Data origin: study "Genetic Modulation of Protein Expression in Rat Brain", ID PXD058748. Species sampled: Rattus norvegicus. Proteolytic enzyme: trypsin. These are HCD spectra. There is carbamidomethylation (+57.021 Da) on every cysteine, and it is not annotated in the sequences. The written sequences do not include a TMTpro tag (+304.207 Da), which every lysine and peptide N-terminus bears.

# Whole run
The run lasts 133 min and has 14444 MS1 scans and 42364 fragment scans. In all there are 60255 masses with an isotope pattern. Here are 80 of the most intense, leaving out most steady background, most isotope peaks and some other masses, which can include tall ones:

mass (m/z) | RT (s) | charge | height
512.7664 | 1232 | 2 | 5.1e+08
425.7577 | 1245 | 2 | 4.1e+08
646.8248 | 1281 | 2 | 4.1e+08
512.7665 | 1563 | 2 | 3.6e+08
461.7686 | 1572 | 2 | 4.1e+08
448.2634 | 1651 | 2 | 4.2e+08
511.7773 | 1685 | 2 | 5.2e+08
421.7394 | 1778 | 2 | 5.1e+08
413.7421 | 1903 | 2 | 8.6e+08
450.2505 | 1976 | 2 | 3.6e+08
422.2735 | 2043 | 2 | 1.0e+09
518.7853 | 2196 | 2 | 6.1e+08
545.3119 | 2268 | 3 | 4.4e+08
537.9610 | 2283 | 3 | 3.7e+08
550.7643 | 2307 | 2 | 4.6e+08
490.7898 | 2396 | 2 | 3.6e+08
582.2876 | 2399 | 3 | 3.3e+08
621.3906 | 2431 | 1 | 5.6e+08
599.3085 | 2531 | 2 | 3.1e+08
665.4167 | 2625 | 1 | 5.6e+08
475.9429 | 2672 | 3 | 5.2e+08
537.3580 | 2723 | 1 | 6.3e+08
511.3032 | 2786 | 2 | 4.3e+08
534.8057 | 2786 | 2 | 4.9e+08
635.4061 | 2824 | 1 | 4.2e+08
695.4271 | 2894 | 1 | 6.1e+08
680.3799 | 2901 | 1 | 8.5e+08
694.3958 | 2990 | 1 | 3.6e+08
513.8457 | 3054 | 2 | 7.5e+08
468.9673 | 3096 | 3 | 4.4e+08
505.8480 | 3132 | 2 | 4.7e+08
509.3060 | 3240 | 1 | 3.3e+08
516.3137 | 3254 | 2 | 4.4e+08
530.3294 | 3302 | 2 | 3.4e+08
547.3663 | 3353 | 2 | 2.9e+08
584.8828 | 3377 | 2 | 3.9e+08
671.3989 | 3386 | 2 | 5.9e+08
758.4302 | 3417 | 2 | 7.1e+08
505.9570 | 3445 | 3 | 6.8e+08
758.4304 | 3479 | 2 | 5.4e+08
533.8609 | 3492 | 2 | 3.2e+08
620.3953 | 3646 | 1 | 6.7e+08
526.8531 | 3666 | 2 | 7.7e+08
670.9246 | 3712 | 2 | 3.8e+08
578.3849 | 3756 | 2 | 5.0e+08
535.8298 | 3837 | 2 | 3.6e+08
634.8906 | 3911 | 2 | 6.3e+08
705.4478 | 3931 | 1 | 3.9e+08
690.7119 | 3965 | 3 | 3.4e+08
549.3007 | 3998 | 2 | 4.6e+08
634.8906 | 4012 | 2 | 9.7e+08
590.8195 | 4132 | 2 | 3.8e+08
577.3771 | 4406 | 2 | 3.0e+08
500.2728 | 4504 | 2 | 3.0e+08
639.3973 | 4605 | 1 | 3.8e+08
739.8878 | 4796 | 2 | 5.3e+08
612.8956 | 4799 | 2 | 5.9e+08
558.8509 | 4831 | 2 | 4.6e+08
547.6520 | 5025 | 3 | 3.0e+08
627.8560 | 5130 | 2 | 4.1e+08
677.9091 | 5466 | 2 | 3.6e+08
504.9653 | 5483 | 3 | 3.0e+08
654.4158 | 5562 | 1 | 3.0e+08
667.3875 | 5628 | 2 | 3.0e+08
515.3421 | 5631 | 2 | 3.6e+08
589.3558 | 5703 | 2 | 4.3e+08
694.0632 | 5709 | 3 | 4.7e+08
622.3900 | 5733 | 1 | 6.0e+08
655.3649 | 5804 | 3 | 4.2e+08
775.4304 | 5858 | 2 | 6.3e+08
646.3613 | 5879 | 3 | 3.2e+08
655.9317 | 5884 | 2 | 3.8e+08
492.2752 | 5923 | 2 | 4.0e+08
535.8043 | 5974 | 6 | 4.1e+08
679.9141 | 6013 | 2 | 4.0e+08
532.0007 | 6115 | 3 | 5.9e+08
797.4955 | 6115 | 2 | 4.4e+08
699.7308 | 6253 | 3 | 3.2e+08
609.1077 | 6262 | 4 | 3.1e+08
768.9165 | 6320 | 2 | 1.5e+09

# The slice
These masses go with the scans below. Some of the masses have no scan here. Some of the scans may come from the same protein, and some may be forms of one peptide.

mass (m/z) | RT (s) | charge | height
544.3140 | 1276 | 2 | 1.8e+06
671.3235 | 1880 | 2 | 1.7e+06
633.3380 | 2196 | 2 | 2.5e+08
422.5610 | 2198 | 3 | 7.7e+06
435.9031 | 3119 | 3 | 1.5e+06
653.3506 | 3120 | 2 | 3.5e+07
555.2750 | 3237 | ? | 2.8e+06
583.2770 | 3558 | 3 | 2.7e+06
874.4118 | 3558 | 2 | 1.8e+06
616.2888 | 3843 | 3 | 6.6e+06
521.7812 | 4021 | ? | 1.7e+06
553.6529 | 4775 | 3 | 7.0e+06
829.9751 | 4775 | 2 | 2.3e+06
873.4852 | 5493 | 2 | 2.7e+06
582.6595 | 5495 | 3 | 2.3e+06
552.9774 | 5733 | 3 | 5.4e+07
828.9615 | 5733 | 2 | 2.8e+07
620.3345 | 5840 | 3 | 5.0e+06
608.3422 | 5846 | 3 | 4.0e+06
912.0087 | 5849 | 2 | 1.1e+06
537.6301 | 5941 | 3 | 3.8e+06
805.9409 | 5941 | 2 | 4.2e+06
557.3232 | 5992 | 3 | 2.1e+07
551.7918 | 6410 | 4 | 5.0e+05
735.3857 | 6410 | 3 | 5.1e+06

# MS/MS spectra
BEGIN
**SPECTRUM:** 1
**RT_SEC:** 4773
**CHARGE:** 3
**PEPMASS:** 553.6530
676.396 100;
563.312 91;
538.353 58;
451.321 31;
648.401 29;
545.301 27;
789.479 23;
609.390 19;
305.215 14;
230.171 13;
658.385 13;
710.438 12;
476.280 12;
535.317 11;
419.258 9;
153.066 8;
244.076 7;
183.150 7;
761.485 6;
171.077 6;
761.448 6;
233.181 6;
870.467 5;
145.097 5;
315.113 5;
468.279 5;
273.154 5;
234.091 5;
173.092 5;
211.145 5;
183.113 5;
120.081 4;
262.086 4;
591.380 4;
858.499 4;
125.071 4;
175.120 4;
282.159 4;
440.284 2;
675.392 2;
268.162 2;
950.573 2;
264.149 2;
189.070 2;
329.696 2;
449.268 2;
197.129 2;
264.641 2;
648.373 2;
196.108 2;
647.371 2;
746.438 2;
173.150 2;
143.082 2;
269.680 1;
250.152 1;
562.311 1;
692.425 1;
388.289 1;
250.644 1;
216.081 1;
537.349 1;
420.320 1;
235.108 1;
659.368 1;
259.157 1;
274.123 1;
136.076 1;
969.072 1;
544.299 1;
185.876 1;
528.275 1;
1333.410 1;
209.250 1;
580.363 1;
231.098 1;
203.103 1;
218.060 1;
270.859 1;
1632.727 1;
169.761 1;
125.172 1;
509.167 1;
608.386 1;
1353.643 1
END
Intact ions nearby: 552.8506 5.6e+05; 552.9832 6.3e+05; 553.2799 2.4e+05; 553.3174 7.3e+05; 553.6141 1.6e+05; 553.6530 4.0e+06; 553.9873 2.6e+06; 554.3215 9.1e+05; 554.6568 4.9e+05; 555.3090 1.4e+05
Labelled peaks: {"451.321": "y1", "538.353": "y2", "269.680": "y2^2+", "609.390": "y3", "710.438": "y4", "870.467": "y5", "419.258": "b1", "476.280": "b2", "563.312": "b3", "676.396": "b4", "789.479": "b5", "591.380": "y3-18", "692.425": "y4-18", "545.301": "b3-18", "658.385": "b4-18", "659.368": "b4-17", "535.317": "a3", "648.401": "a4", "761.485": "a5", "145.097": "internal TA-28", "173.092": "internal TA", "234.091": "internal CT-28", "244.076": "internal CT-18", "262.086": "internal CT", "274.123": "internal IC", "305.215": "tag ion"}
Peptide: NGSLICTASK
Confidence: secure
Alternative assignments: nothing close
Source protein: Coronin (Coro1c, A6J220)

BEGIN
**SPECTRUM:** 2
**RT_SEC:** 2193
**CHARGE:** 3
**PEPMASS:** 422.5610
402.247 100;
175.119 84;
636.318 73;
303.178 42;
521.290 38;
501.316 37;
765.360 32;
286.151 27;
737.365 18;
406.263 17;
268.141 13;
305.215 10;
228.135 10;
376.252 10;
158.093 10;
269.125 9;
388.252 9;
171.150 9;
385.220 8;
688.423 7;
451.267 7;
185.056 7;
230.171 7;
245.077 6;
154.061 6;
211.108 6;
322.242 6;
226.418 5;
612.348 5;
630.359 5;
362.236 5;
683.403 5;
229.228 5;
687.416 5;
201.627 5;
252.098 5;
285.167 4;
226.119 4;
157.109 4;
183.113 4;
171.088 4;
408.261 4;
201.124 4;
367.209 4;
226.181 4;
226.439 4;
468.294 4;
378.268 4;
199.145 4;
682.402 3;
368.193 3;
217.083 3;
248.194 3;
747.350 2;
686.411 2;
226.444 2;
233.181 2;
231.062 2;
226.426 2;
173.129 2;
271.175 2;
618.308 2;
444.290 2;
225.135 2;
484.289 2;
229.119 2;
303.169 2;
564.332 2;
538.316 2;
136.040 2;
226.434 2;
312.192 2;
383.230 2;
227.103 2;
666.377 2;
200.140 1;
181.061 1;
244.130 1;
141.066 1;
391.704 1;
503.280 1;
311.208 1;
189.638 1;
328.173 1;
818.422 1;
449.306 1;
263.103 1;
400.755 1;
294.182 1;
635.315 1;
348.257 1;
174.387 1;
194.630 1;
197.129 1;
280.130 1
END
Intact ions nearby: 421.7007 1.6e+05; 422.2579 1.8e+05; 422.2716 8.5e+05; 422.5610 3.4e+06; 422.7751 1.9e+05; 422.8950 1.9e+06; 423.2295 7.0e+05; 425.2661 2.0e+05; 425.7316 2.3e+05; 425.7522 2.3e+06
Labelled peaks: {"175.119": "y1", "303.178": "y2", "402.247": "y3", "201.627": "y3^2+", "501.316": "y4", "630.359": "y5", "406.263": "b1", "521.290": "b2", "636.318": "b3", "765.360": "b4", "157.109": "y1-18", "158.093": "y1-17", "285.167": "y2-18", "286.151": "y2-17", "385.220": "y3-17", "484.289": "y4-17", "612.348": "y5-18", "503.280": "b2-18", "618.308": "b3-18", "747.350": "b4-18", "378.268": "a1", "737.365": "a4", "171.150": "internal VV-28", "199.145": "internal VV", "200.140": "internal VQ-28", "201.124": "internal EV-28", "211.108": "internal EV-18", "217.083": "internal DE-28", "228.135": "internal VQ", "229.119": "internal EV", "231.062": "internal DD", "245.077": "internal DE", "305.215": "tag ion"}
Peptide: TDDEVVQR
Confidence: secure
Alternative assignments: nothing close
Source protein: Endoplasmin (Hsp90b1, Q66HD0)

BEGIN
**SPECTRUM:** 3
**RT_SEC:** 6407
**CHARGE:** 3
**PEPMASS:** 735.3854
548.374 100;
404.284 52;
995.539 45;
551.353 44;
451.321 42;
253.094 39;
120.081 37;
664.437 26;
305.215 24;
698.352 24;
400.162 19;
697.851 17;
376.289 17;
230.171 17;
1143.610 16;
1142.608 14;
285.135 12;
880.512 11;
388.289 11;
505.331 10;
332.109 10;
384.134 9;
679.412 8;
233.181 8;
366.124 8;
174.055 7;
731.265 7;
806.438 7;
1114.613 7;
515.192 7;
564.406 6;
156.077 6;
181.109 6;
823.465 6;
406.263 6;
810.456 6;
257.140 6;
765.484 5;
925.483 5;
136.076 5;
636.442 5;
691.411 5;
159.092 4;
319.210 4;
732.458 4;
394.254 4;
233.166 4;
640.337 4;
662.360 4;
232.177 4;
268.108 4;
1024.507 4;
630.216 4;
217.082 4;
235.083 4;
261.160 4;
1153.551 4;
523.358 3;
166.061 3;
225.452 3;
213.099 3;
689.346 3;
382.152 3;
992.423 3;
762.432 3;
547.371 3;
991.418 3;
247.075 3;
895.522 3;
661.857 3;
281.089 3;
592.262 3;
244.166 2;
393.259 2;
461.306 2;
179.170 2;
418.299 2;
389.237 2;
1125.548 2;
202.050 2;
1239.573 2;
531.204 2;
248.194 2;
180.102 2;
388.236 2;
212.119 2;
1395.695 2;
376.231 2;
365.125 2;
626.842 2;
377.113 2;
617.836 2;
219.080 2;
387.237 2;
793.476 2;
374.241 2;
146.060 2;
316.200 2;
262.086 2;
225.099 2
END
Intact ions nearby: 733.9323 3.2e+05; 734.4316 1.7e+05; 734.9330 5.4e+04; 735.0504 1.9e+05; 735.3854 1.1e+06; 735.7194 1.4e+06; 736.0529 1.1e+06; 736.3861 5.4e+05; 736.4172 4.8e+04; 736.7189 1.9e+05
Labelled peaks: {"451.321": "y1", "548.374": "y2", "679.412": "y3", "810.456": "y4", "925.483": "y5", "404.284": "b1", "551.353": "b2", "664.437": "b3", "765.484": "b4", "880.512": "b5", "995.539": "b6", "1142.608": "b7", "640.337": "b8^2+", "697.851": "b9^2+", "376.289": "a1", "523.358": "a2", "636.442": "a3", "1114.613": "a7", "217.082": "internal TD", "219.080": "internal DM-28", "225.099": "internal HD-28", "233.166": "internal FI-28", "247.075": "internal DM", "253.094": "internal HD", "257.140": "internal FH-28", "261.160": "internal FI", "285.135": "internal FH", "332.109": "internal TDD", "384.134": "internal HDM", "400.162": "internal DFH", "515.192": "internal DDFH", "531.204": "internal FHDM", "120.081": "imm. F", "305.215": "tag ion", "698.352": "b9^2+ isotope", "1143.610": "b7 isotope"}
Peptide: VFITDDFHDMMPK
Confidence: secure
Alternative assignments: nothing close
Source protein: Endoplasmin (Hsp90b1, Q66HD0)

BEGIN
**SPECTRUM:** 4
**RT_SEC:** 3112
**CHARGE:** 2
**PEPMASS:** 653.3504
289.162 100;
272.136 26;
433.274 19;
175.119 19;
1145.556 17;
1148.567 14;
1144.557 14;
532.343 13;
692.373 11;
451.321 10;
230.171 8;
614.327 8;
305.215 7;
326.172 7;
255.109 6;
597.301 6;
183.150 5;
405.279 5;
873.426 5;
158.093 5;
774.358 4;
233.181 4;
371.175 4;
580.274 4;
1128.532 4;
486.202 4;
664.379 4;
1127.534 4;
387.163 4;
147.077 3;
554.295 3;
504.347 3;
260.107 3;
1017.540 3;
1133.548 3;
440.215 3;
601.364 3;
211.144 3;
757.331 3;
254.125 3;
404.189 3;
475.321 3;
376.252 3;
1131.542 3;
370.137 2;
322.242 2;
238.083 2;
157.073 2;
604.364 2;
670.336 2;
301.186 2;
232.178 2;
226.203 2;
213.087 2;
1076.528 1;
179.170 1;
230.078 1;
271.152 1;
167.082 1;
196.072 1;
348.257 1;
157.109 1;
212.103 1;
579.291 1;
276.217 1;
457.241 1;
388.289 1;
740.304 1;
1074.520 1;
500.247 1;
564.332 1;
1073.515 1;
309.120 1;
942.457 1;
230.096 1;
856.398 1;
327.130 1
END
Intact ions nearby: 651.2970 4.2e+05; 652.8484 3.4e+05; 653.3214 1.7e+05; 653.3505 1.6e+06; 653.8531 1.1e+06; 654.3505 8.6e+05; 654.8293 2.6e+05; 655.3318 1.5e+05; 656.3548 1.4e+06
Labelled peaks: {"175.119": "y1", "289.162": "y2", "404.189": "y3", "614.327": "y5", "774.358": "y6", "873.426": "y7", "433.274": "b1", "532.343": "b2", "692.373": "b3", "1017.540": "b6", "157.109": "y1-18", "158.093": "y1-17", "271.152": "y2-18", "272.136": "y2-17", "387.163": "y3-17", "500.247": "y4-17", "597.301": "y5-17", "757.331": "y6-17", "856.398": "y7-17", "405.279": "a1", "504.347": "a2", "664.379": "a3", "183.150": "internal PL-28", "211.144": "internal PL", "230.078": "internal DN", "260.107": "internal VC", "326.172": "internal PLD", "371.175": "internal CPL", "440.215": "internal PLDN", "486.202": "internal CPLD", "305.215": "tag ion"}
Peptide: QVCPLDNR
Confidence: secure
Alternative assignments: nothing close
Source protein: cullin-RING-type E3 NEDD8 transferase (Rbx1, A0A0G2JUC8)

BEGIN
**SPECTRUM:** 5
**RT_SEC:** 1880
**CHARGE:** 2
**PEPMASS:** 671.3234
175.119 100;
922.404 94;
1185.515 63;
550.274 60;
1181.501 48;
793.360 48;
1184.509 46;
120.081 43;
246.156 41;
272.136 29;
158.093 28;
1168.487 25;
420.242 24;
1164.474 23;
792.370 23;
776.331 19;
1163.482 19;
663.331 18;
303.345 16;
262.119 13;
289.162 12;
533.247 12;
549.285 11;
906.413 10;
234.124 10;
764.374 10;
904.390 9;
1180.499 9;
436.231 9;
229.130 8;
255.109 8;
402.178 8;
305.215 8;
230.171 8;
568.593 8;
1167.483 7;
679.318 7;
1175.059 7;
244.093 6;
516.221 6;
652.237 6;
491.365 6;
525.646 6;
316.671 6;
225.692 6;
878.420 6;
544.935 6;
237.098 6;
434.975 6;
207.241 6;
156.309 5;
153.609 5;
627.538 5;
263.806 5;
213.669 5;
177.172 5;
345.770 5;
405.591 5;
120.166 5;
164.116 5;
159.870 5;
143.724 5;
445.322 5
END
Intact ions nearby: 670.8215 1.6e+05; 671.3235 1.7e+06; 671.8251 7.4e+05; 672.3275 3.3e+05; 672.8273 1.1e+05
Labelled peaks: {"175.119": "y1", "289.162": "y2", "436.231": "y3", "550.274": "y4", "679.318": "y5", "793.360": "y6", "922.404": "y7", "420.242": "b1", "549.285": "b2", "663.331": "b3", "792.370": "b4", "906.413": "b5", "158.093": "y1-17", "272.136": "y2-17", "533.247": "y4-17", "776.331": "y6-17", "904.390": "y7-18", "764.374": "a4", "878.420": "a5", "234.124": "internal NF-28", "244.093": "internal EN", "262.119": "internal NF", "120.081": "imm. F", "305.215": "tag ion"}
Peptide: DENENFNR
Confidence: secure
Alternative assignments: nothing close
Source protein: C-X-C chemokine receptor type 4 (Cxcr4, O08565)

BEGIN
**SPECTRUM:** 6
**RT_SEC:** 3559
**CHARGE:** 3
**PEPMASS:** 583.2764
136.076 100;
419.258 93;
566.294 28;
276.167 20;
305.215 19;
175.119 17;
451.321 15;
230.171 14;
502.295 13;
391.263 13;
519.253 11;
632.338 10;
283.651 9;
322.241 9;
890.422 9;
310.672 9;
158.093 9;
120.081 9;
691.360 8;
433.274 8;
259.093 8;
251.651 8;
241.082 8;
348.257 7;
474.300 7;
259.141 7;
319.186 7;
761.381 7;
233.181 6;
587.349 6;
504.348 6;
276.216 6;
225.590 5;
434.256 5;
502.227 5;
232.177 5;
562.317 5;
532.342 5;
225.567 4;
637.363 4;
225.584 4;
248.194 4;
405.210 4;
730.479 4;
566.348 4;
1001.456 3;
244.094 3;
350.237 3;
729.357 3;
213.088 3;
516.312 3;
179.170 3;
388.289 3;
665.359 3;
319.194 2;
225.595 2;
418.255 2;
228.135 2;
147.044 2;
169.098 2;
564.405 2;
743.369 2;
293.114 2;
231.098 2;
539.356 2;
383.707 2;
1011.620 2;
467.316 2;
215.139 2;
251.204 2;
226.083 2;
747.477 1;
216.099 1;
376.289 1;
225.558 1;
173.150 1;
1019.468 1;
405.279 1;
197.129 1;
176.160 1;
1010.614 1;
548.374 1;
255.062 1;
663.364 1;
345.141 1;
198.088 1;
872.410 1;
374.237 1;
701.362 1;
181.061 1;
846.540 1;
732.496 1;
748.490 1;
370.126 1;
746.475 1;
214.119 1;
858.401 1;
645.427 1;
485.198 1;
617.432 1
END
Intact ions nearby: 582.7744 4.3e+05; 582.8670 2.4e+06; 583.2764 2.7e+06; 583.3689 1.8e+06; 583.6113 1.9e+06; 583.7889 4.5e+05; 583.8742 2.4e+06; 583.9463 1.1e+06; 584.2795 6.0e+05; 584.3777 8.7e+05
Labelled peaks: {"175.119": "y1", "276.167": "y2", "405.210": "y3", "519.253": "y4", "632.338": "y5", "761.381": "y6", "890.422": "y7", "1019.468": "y8", "419.258": "b1", "566.294": "b2", "729.357": "b3", "858.401": "b4", "158.093": "y1-17", "259.141": "y2-17", "502.227": "y4-17", "743.369": "y6-18", "872.410": "y7-18", "1001.456": "y8-18", "502.295": "b2-64", "665.359": "b3-64", "391.263": "a1", "701.362": "a3", "213.088": "internal ET-18", "216.099": "internal NE-28", "226.083": "internal NE-18", "228.135": "internal IN", "231.098": "internal ET", "241.082": "internal EE-18", "244.094": "internal NE", "259.093": "internal EE", "293.114": "internal YE", "345.141": "internal NET", "136.076": "imm. Y", "305.215": "tag ion"}
Peptide: NM[+15.9949]YEEEINETR
Confidence: secure
Alternative assignments: nothing close
Source protein: Lamin-B1 (Lmnb1, P70615)

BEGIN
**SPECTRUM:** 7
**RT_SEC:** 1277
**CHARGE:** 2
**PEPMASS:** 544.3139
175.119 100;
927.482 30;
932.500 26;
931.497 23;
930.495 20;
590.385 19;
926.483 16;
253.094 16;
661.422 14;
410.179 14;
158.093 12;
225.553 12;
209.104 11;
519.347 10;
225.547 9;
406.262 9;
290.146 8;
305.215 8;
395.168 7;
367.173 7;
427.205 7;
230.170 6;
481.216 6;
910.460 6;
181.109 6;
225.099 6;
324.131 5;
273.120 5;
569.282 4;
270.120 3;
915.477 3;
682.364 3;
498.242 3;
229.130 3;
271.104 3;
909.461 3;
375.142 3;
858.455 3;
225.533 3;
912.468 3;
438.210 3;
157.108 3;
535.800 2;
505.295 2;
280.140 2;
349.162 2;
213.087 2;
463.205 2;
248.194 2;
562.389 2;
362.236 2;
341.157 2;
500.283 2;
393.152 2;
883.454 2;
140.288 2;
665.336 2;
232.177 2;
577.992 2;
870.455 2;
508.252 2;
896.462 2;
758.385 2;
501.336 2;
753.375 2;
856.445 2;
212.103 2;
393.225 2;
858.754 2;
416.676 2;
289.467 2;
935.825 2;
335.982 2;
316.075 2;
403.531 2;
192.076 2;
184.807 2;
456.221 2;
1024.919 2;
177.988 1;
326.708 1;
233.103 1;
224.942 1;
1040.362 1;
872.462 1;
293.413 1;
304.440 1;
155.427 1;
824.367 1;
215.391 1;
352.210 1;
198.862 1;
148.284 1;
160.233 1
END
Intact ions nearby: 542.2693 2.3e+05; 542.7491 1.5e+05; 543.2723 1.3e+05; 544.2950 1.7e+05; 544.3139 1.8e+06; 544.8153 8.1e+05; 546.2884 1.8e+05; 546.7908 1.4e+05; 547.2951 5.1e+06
Labelled peaks: {"175.119": "y1", "290.146": "y2", "427.205": "y3", "498.242": "y4", "569.282": "y5", "682.364": "y6", "406.262": "b1", "519.347": "b2", "590.385": "b3", "661.422": "b4", "157.108": "y1-18", "158.093": "y1-17", "273.120": "y2-17", "410.179": "y3-17", "481.216": "y4-17", "665.336": "y6-17", "501.336": "b2-18", "562.389": "a3", "535.800": "p-17^2+", "181.109": "internal AH-28", "209.104": "internal AH", "225.099": "internal HD-28", "253.094": "internal HD", "280.140": "internal AAH", "324.131": "internal AHD", "393.225": "internal LAAH", "395.168": "internal AAHD", "305.215": "tag ion"}
Peptide: TLAAHDR
Confidence: secure
Alternative assignments: nothing close
Source protein: HECT and RLD domain containing E3 ubiquitin protein ligase family member 1 (Herc1, A0A0G2JTT6)

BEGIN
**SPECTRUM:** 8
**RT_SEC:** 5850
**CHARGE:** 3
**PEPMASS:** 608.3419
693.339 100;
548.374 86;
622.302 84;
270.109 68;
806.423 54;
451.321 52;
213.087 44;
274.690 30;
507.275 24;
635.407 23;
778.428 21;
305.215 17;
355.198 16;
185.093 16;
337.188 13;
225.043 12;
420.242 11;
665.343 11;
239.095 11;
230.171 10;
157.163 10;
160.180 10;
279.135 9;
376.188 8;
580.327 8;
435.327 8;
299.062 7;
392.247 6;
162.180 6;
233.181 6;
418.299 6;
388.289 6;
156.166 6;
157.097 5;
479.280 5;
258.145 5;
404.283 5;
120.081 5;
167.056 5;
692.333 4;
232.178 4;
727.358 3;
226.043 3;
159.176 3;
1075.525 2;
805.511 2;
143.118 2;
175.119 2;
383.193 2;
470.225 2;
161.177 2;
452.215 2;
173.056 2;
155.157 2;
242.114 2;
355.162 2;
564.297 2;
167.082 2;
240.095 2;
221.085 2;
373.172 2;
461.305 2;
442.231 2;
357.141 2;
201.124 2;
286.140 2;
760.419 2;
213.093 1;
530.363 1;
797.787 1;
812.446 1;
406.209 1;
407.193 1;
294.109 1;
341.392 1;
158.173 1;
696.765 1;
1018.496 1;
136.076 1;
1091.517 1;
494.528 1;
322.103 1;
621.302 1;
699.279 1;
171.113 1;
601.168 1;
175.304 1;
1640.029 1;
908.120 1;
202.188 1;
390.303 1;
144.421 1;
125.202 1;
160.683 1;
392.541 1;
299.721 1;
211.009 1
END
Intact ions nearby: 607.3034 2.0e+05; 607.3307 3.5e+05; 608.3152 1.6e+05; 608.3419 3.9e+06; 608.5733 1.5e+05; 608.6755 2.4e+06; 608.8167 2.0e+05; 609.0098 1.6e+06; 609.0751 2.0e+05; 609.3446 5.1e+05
Labelled peaks: {"451.321": "y1", "548.374": "y2", "274.690": "y2^2+", "635.407": "y3", "805.511": "y5", "392.247": "b1", "507.275": "b2", "622.302": "b3", "693.339": "b4", "806.423": "b5", "1018.496": "b7", "1075.525": "b8", "530.363": "y2-18", "479.280": "a2", "665.343": "a4", "778.428": "a5", "143.118": "internal GL-28", "157.097": "internal SP-28", "167.082": "internal SP-18", "171.113": "internal GL", "173.056": "internal DG", "185.093": "internal SP", "201.124": "internal LS", "213.087": "internal PD", "258.145": "internal GLS", "270.109": "internal PDG", "286.140": "internal DGL", "355.198": "internal GLSP", "373.172": "internal DGLS", "383.193": "internal LPDG", "470.225": "internal PDGLS", "305.215": "tag ion"}
Peptide: SDDALPDGLSPK
Confidence: secure
Alternative assignments: nothing close
Source protein: Ring finger protein 214 (Rnf214, D4A3V4)

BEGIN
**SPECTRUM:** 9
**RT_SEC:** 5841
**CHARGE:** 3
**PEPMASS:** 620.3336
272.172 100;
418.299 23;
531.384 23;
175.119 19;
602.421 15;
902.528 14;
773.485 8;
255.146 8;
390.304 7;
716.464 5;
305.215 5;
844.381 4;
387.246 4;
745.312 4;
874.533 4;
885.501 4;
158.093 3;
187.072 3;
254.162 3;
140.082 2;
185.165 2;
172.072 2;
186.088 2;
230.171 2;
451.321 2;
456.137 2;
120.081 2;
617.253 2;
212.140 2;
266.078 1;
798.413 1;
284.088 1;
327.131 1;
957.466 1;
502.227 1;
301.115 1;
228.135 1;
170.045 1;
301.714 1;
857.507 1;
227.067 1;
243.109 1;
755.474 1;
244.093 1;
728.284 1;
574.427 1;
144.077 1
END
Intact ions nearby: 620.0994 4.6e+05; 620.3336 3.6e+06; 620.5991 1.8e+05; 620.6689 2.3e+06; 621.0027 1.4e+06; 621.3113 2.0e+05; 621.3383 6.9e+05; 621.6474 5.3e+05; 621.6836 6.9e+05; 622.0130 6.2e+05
Labelled peaks: {"175.119": "y1", "272.172": "y2", "502.227": "y4", "617.253": "y5", "745.312": "y6", "844.381": "y7", "957.466": "y8", "418.299": "b1", "531.384": "b2", "602.421": "b3", "716.464": "b4", "773.485": "b5", "902.528": "b6", "158.093": "y1-17", "254.162": "y2-18", "255.146": "y2-17", "728.284": "y6-17", "755.474": "b5-18", "885.501": "b6-17", "390.304": "a1", "574.427": "a3", "874.533": "a6", "144.077": "internal NG-28", "172.072": "internal NG", "186.088": "internal AN", "187.072": "internal GE", "228.135": "internal VQ", "243.109": "internal ANG", "244.093": "internal QD", "301.115": "internal NGE", "305.215": "tag ion"}
Peptide: ILANGEIVQDDDPR
Confidence: secure
Alternative assignments: nothing close
Source protein: Similar to RIKEN cDNA 2010107G23 (Predicted), isoform CRA_a (Fam241b, F7EPJ6)

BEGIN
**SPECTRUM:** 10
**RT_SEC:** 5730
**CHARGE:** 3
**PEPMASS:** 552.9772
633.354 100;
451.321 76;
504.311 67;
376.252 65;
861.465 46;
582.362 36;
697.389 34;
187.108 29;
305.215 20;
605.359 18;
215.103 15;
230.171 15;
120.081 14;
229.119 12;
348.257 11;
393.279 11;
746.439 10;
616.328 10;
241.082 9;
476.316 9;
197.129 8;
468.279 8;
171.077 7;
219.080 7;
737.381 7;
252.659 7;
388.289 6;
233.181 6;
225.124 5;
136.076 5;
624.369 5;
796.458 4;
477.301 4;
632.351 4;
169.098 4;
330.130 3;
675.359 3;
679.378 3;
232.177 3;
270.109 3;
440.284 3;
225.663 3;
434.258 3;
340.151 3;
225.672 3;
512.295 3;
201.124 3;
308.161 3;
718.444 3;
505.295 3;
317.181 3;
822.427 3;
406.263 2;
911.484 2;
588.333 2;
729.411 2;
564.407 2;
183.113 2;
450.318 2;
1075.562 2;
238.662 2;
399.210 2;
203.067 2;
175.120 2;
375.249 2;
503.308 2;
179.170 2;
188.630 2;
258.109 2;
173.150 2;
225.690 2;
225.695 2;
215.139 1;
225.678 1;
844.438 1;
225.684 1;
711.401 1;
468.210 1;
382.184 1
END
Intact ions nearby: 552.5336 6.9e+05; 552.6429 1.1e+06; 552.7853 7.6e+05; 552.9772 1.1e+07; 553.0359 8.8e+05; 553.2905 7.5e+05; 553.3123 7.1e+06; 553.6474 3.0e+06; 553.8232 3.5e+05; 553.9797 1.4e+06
Labelled peaks: {"451.321": "y1", "582.362": "y2", "697.389": "y3", "796.458": "y4", "911.484": "y5", "376.252": "b1", "504.311": "b2", "633.354": "b3", "746.439": "b4", "861.465": "b5", "1075.562": "b7", "679.378": "y3-18", "616.328": "b3-17", "729.411": "b4-17", "844.438": "b5-17", "348.257": "a1", "476.316": "a2", "605.359": "a3", "718.444": "a4", "187.108": "internal DV-28", "201.124": "internal LD-28", "215.103": "internal DV", "229.119": "internal LD", "258.109": "internal QE", "330.130": "internal DVD", "305.215": "tag ion"}
Peptide: AQELDVDMK
Confidence: secure
Alternative assignments: nothing close
Source protein: NADH dehydrogenase [ubiquinone] iron-sulfur protein 8, mitochondrial (Ndufs8, A0A8I6AL00)

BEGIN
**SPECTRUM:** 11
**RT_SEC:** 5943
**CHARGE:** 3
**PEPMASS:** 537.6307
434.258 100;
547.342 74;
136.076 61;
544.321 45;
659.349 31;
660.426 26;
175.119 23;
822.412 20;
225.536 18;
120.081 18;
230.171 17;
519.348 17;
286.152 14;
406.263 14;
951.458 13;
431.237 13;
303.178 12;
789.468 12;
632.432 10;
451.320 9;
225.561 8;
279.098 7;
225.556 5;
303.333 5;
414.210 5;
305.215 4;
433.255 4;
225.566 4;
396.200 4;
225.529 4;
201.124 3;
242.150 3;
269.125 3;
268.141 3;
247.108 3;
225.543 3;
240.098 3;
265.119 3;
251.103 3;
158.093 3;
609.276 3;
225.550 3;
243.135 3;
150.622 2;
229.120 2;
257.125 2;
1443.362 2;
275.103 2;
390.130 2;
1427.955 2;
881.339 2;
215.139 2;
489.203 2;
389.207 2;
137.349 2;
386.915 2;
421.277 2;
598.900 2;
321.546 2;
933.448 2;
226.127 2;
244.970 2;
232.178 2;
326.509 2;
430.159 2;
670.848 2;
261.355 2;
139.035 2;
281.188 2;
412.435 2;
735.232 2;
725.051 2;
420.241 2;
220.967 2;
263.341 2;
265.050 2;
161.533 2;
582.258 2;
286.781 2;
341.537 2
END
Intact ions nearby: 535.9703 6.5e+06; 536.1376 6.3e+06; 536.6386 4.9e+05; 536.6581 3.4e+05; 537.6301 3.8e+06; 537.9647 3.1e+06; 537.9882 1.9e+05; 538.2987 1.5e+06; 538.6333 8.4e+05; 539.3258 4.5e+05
Labelled peaks: {"175.119": "y1", "303.178": "y2", "431.237": "y3", "544.321": "y4", "659.349": "y5", "822.412": "y6", "951.458": "y7", "434.258": "b1", "547.342": "b2", "660.426": "b3", "789.468": "b4", "158.093": "y1-17", "286.152": "y2-17", "414.210": "y3-17", "933.448": "y7-18", "406.263": "a1", "519.348": "a2", "632.432": "a3", "201.124": "internal DL-28", "215.139": "internal LE-28", "229.120": "internal DL", "242.150": "internal LQ", "243.135": "internal LE", "251.103": "internal YD-28", "257.125": "internal QQ", "279.098": "internal YD", "136.076": "imm. Y", "305.215": "tag ion"}
Peptide: ELLEYDLQQR
Confidence: secure
Alternative assignments: nothing close
Source protein: E3 ubiquitin-protein ligase UBR4 (Ubr4, Q2TL32)

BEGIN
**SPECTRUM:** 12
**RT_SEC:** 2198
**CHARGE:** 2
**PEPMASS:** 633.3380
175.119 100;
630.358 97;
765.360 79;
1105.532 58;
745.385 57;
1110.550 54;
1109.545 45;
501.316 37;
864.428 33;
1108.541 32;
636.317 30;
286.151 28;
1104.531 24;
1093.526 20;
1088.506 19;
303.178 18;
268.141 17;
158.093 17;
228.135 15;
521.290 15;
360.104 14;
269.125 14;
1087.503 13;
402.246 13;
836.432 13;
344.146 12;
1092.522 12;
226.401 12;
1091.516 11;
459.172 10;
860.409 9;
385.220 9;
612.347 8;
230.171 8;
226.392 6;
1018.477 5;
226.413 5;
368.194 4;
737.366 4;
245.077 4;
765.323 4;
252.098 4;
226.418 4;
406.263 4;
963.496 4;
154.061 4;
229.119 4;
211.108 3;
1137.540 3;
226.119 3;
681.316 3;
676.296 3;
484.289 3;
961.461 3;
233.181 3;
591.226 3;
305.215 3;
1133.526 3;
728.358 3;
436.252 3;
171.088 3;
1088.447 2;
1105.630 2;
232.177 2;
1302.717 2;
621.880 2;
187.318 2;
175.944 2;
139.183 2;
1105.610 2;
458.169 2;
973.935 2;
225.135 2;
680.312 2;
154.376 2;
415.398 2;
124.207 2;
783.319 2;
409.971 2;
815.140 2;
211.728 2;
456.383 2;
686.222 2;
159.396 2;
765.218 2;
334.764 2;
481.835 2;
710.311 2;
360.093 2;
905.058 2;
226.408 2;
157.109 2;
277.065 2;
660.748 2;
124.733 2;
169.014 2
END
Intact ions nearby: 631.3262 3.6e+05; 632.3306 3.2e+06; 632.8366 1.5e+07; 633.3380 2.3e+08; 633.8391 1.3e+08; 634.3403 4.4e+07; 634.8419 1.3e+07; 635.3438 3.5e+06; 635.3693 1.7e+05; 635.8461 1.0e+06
The same neutral mass as scan 2, in a different charge state and at about the same time. The peaks in common include scan 2's b2, b3, b4, y1, y2, y3, y4 and y5.
Labelled peaks: {"175.119": "y1", "303.178": "y2", "402.246": "y3", "501.316": "y4", "630.358": "y5", "745.385": "y6", "860.409": "y7", "406.263": "b1", "521.290": "b2", "636.317": "b3", "765.360": "b4", "864.428": "b5", "963.496": "b6", "157.109": "y1-18", "158.093": "y1-17", "286.151": "y2-17", "385.220": "y3-17", "484.289": "y4-17", "612.347": "y5-18", "728.358": "y6-17", "737.366": "a4", "836.432": "a5", "211.108": "internal EV-18", "228.135": "internal VQ", "229.119": "internal EV", "245.077": "internal DE", "344.146": "internal DEV", "360.104": "internal DDE", "459.172": "internal DDEV", "305.215": "tag ion"}
Peptide: TDDEVVQR
Confidence: secure
Alternative assignments: nothing close
Source protein: Endoplasmin (Hsp90b1, Q66HD0)

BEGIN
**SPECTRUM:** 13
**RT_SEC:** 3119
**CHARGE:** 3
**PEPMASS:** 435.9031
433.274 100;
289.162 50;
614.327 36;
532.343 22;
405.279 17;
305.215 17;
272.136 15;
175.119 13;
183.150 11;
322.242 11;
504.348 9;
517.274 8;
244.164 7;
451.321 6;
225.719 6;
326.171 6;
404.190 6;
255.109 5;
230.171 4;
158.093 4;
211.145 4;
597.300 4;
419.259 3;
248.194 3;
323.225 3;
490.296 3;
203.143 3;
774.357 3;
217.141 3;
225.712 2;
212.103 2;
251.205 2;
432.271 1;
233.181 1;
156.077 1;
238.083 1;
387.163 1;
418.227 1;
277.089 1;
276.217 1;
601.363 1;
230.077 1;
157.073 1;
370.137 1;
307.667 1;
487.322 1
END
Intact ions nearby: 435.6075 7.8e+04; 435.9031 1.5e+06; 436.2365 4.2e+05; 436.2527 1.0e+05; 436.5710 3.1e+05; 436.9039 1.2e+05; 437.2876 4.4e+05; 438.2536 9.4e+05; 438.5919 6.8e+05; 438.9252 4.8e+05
Same neutral mass as scan 4, in a different charge state and at about the same time. Recurring here: that scan's b1, b2, y1, y2, y3, y5 and y6.
Labelled peaks: {"175.119": "y1", "289.162": "y2", "404.190": "y3", "517.274": "y4", "614.327": "y5", "307.667": "y5^2+", "774.357": "y6", "433.274": "b1", "532.343": "b2", "158.093": "y1-17", "272.136": "y2-17", "387.163": "y3-17", "597.300": "y5-17", "405.279": "a1", "504.348": "a2", "183.150": "internal PL-28", "211.145": "internal PL", "230.077": "internal DN", "326.171": "internal PLD", "305.215": "tag ion"}
Peptide: QVCPLDNR
Confidence: secure
Alternative assignments: nothing close
Source protein: cullin-RING-type E3 NEDD8 transferase (Rbx1, A0A0G2JUC8)

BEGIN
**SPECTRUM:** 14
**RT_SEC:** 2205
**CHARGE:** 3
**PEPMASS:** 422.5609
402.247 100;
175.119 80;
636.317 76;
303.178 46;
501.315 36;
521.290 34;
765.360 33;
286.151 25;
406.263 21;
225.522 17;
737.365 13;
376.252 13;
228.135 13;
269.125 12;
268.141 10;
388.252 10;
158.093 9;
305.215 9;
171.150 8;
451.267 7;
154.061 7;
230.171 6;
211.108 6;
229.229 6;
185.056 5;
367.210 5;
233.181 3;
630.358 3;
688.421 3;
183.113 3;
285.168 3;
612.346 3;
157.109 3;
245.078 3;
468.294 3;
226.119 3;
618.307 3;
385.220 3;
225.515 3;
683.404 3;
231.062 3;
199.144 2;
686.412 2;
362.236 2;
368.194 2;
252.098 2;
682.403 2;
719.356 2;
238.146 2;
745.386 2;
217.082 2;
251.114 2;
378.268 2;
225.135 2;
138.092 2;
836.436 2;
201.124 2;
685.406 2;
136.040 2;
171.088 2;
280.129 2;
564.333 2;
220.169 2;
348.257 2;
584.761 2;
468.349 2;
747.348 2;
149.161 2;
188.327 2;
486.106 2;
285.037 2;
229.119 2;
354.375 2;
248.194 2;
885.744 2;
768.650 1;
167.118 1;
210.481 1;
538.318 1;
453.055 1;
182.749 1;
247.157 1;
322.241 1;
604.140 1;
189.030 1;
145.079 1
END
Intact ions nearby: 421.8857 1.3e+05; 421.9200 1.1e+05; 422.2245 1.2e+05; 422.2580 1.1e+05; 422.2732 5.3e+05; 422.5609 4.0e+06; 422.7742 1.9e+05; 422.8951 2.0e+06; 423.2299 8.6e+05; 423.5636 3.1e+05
The same precursor as scan 2 and at about the same time. The peaks in common include scan 2's b2, b3, b4, y1, y2, y3, y4 and y5.
Labelled peaks: {"175.119": "y1", "303.178": "y2", "402.247": "y3", "501.315": "y4", "630.358": "y5", "745.386": "y6", "406.263": "b1", "521.290": "b2", "636.317": "b3", "765.360": "b4", "157.109": "y1-18", "158.093": "y1-17", "285.168": "y2-18", "286.151": "y2-17", "385.220": "y3-17", "612.346": "y5-18", "618.307": "b3-18", "747.348": "b4-18", "378.268": "a1", "737.365": "a4", "171.150": "internal VV-28", "199.144": "internal VV", "201.124": "internal EV-28", "211.108": "internal EV-18", "217.082": "internal DE-28", "228.135": "internal VQ", "229.119": "internal EV", "231.062": "internal DD", "245.078": "internal DE", "305.215": "tag ion"}
Peptide: TDDEVVQR
Confidence: secure
Alternative assignments: nothing close
Source protein: Endoplasmin (Hsp90b1, Q66HD0)

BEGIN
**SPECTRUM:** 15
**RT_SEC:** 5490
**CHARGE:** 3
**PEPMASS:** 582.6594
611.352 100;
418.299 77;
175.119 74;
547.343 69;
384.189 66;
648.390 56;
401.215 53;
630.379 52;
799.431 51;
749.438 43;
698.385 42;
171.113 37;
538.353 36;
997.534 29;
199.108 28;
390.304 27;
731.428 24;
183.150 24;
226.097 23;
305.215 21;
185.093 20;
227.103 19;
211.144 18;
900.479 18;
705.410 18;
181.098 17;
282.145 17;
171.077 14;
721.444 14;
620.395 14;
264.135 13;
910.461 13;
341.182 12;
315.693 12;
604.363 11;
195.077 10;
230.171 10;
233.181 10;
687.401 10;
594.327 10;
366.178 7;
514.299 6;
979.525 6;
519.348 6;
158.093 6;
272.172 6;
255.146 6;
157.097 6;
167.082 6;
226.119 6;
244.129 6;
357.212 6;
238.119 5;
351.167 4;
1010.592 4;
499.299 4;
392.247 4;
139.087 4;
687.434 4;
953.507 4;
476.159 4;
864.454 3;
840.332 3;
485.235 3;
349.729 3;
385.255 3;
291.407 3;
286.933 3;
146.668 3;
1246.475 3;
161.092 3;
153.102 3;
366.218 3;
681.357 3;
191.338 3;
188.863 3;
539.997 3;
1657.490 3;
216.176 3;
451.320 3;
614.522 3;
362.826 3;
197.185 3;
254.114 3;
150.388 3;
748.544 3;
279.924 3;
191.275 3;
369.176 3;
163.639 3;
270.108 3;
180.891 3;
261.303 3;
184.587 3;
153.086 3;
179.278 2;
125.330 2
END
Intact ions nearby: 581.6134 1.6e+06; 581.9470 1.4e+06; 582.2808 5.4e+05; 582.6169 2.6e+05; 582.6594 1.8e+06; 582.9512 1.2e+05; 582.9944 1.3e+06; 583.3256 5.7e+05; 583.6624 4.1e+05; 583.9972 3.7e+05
Labelled peaks: {"175.119": "y1", "401.215": "y3", "514.299": "y4", "611.352": "y5", "698.385": "y6", "799.431": "y7", "900.479": "y8", "997.534": "y9", "418.299": "b1", "547.343": "b2", "648.390": "b3", "749.438": "b4", "158.093": "y1-17", "384.189": "y3-17", "594.327": "y5-17", "681.357": "y6-17", "341.182": "y6-17^2+", "979.525": "y9-18", "630.379": "b3-18", "731.428": "b4-18", "390.304": "a1", "519.348": "a2", "620.395": "a3", "721.444": "a4", "157.097": "internal SP-28", "167.082": "internal SP-18", "171.113": "internal TP-28", "181.098": "internal TP-18", "183.150": "internal PL-28", "185.093": "internal SP", "199.108": "internal TP", "211.144": "internal PL", "227.103": "internal PE", "305.215": "tag ion"}
Peptide: LETTPTTSPLPER
Confidence: secure
Alternative assignments: nothing close
Source protein: Leucine-rich repeat-containing protein 7 (Lrrc7, P70587)

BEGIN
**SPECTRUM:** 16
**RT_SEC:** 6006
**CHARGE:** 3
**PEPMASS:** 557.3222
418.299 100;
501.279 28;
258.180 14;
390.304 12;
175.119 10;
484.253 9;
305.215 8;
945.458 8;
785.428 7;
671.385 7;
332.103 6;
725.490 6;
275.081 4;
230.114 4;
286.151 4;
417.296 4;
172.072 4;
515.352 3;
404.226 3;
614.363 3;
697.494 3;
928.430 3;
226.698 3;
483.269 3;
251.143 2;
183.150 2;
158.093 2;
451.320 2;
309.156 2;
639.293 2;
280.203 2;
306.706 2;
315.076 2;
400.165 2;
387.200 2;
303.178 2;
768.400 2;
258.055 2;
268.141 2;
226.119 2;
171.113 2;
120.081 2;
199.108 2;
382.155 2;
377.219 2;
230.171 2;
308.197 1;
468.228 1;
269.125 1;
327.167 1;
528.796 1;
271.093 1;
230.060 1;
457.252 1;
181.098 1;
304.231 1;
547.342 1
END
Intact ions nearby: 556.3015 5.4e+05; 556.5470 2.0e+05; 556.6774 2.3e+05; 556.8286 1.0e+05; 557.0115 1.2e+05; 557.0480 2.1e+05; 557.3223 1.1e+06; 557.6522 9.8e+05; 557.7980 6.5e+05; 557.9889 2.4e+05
Labelled peaks: {"175.119": "y1", "303.178": "y2", "404.226": "y3", "501.279": "y4", "251.143": "y4^2+", "614.363": "y5", "671.385": "y6", "785.428": "y7", "945.458": "y8", "418.299": "b1", "515.352": "b2", "725.490": "b4", "158.093": "y1-17", "286.151": "y2-17", "387.200": "y3-17", "483.269": "y4-18", "484.253": "y4-17", "768.400": "y7-17", "928.430": "y8-17", "390.304": "a1", "697.494": "a4", "171.113": "internal GL", "172.072": "internal NG", "181.098": "internal PT-18", "199.108": "internal PT", "230.114": "internal TQ", "275.081": "internal CN", "308.197": "internal PPI", "309.156": "internal PTQ-18", "327.167": "internal PTQ", "332.103": "internal CNG", "468.228": "internal PPIC", "639.293": "internal PPICNG", "305.215": "tag ion"}
Peptide: LPPICNGLPTQR
Confidence: probable
Alternative assignments: nothing close
Source protein: Thioredoxin-related transmembrane protein 2 (Tmx2, Q5XIK2)

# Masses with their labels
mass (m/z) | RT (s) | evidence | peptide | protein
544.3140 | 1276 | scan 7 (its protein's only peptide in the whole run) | TLAAHDR | Herc1 (rests on one peptide)
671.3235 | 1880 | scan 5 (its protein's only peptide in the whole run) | DENENFNR | Cxcr4 (rests on one peptide)
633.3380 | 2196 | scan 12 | TDDEVVQR | Hsp90b1
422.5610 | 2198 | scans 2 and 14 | TDDEVVQR | Hsp90b1
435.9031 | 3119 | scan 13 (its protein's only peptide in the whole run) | QVCPLDNR | Rbx1 (rests on one peptide)
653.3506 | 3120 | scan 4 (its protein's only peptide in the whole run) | QVCPLDNR | Rbx1 (rests on one peptide)
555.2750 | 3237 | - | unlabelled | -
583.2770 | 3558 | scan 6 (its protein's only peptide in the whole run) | NM[+15.9949]YEEEINETR | Lmnb1 (rests on one peptide)
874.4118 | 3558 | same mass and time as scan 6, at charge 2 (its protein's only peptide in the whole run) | NM[+15.9949]YEEEINETR | Lmnb1 (rests on one peptide)
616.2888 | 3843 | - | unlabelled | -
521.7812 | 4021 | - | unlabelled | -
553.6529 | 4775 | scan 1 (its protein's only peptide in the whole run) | NGSLICTASK | Coro1c (rests on one peptide)
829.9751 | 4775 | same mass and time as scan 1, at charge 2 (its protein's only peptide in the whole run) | NGSLICTASK | Coro1c (rests on one peptide)
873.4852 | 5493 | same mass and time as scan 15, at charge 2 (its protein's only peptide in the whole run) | LETTPTTSPLPER | Lrrc7 (rests on one peptide)
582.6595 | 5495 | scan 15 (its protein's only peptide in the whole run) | LETTPTTSPLPER | Lrrc7 (rests on one peptide)
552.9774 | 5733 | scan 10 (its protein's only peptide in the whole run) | AQELDVDMK | Ndufs8 (rests on one peptide)
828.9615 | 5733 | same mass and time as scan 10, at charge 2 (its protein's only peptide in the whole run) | AQELDVDMK | Ndufs8 (rests on one peptide)
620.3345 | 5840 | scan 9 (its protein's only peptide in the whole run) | ILANGEIVQDDDPR | Fam241b (rests on one peptide)
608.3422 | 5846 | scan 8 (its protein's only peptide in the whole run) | SDDALPDGLSPK | Rnf214 (rests on one peptide)
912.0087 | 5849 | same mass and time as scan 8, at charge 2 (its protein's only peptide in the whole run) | SDDALPDGLSPK | Rnf214 (rests on one peptide)
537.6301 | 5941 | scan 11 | ELLEYDLQQR | Ubr4
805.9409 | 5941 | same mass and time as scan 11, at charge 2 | ELLEYDLQQR | Ubr4
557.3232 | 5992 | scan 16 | LPPICNGLPTQR | Tmx2
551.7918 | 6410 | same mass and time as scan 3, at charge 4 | VFITDDFHDMMPK | Hsp90b1
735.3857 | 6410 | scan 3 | VFITDDFHDMMPK | Hsp90b1

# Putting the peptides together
- Scans 2, 3, 12 and 14: 2 peptides of Endoplasmin (Hsp90b1, Q66HD0). These scans cover residues 44-51 and 416-428 of its 804 residues.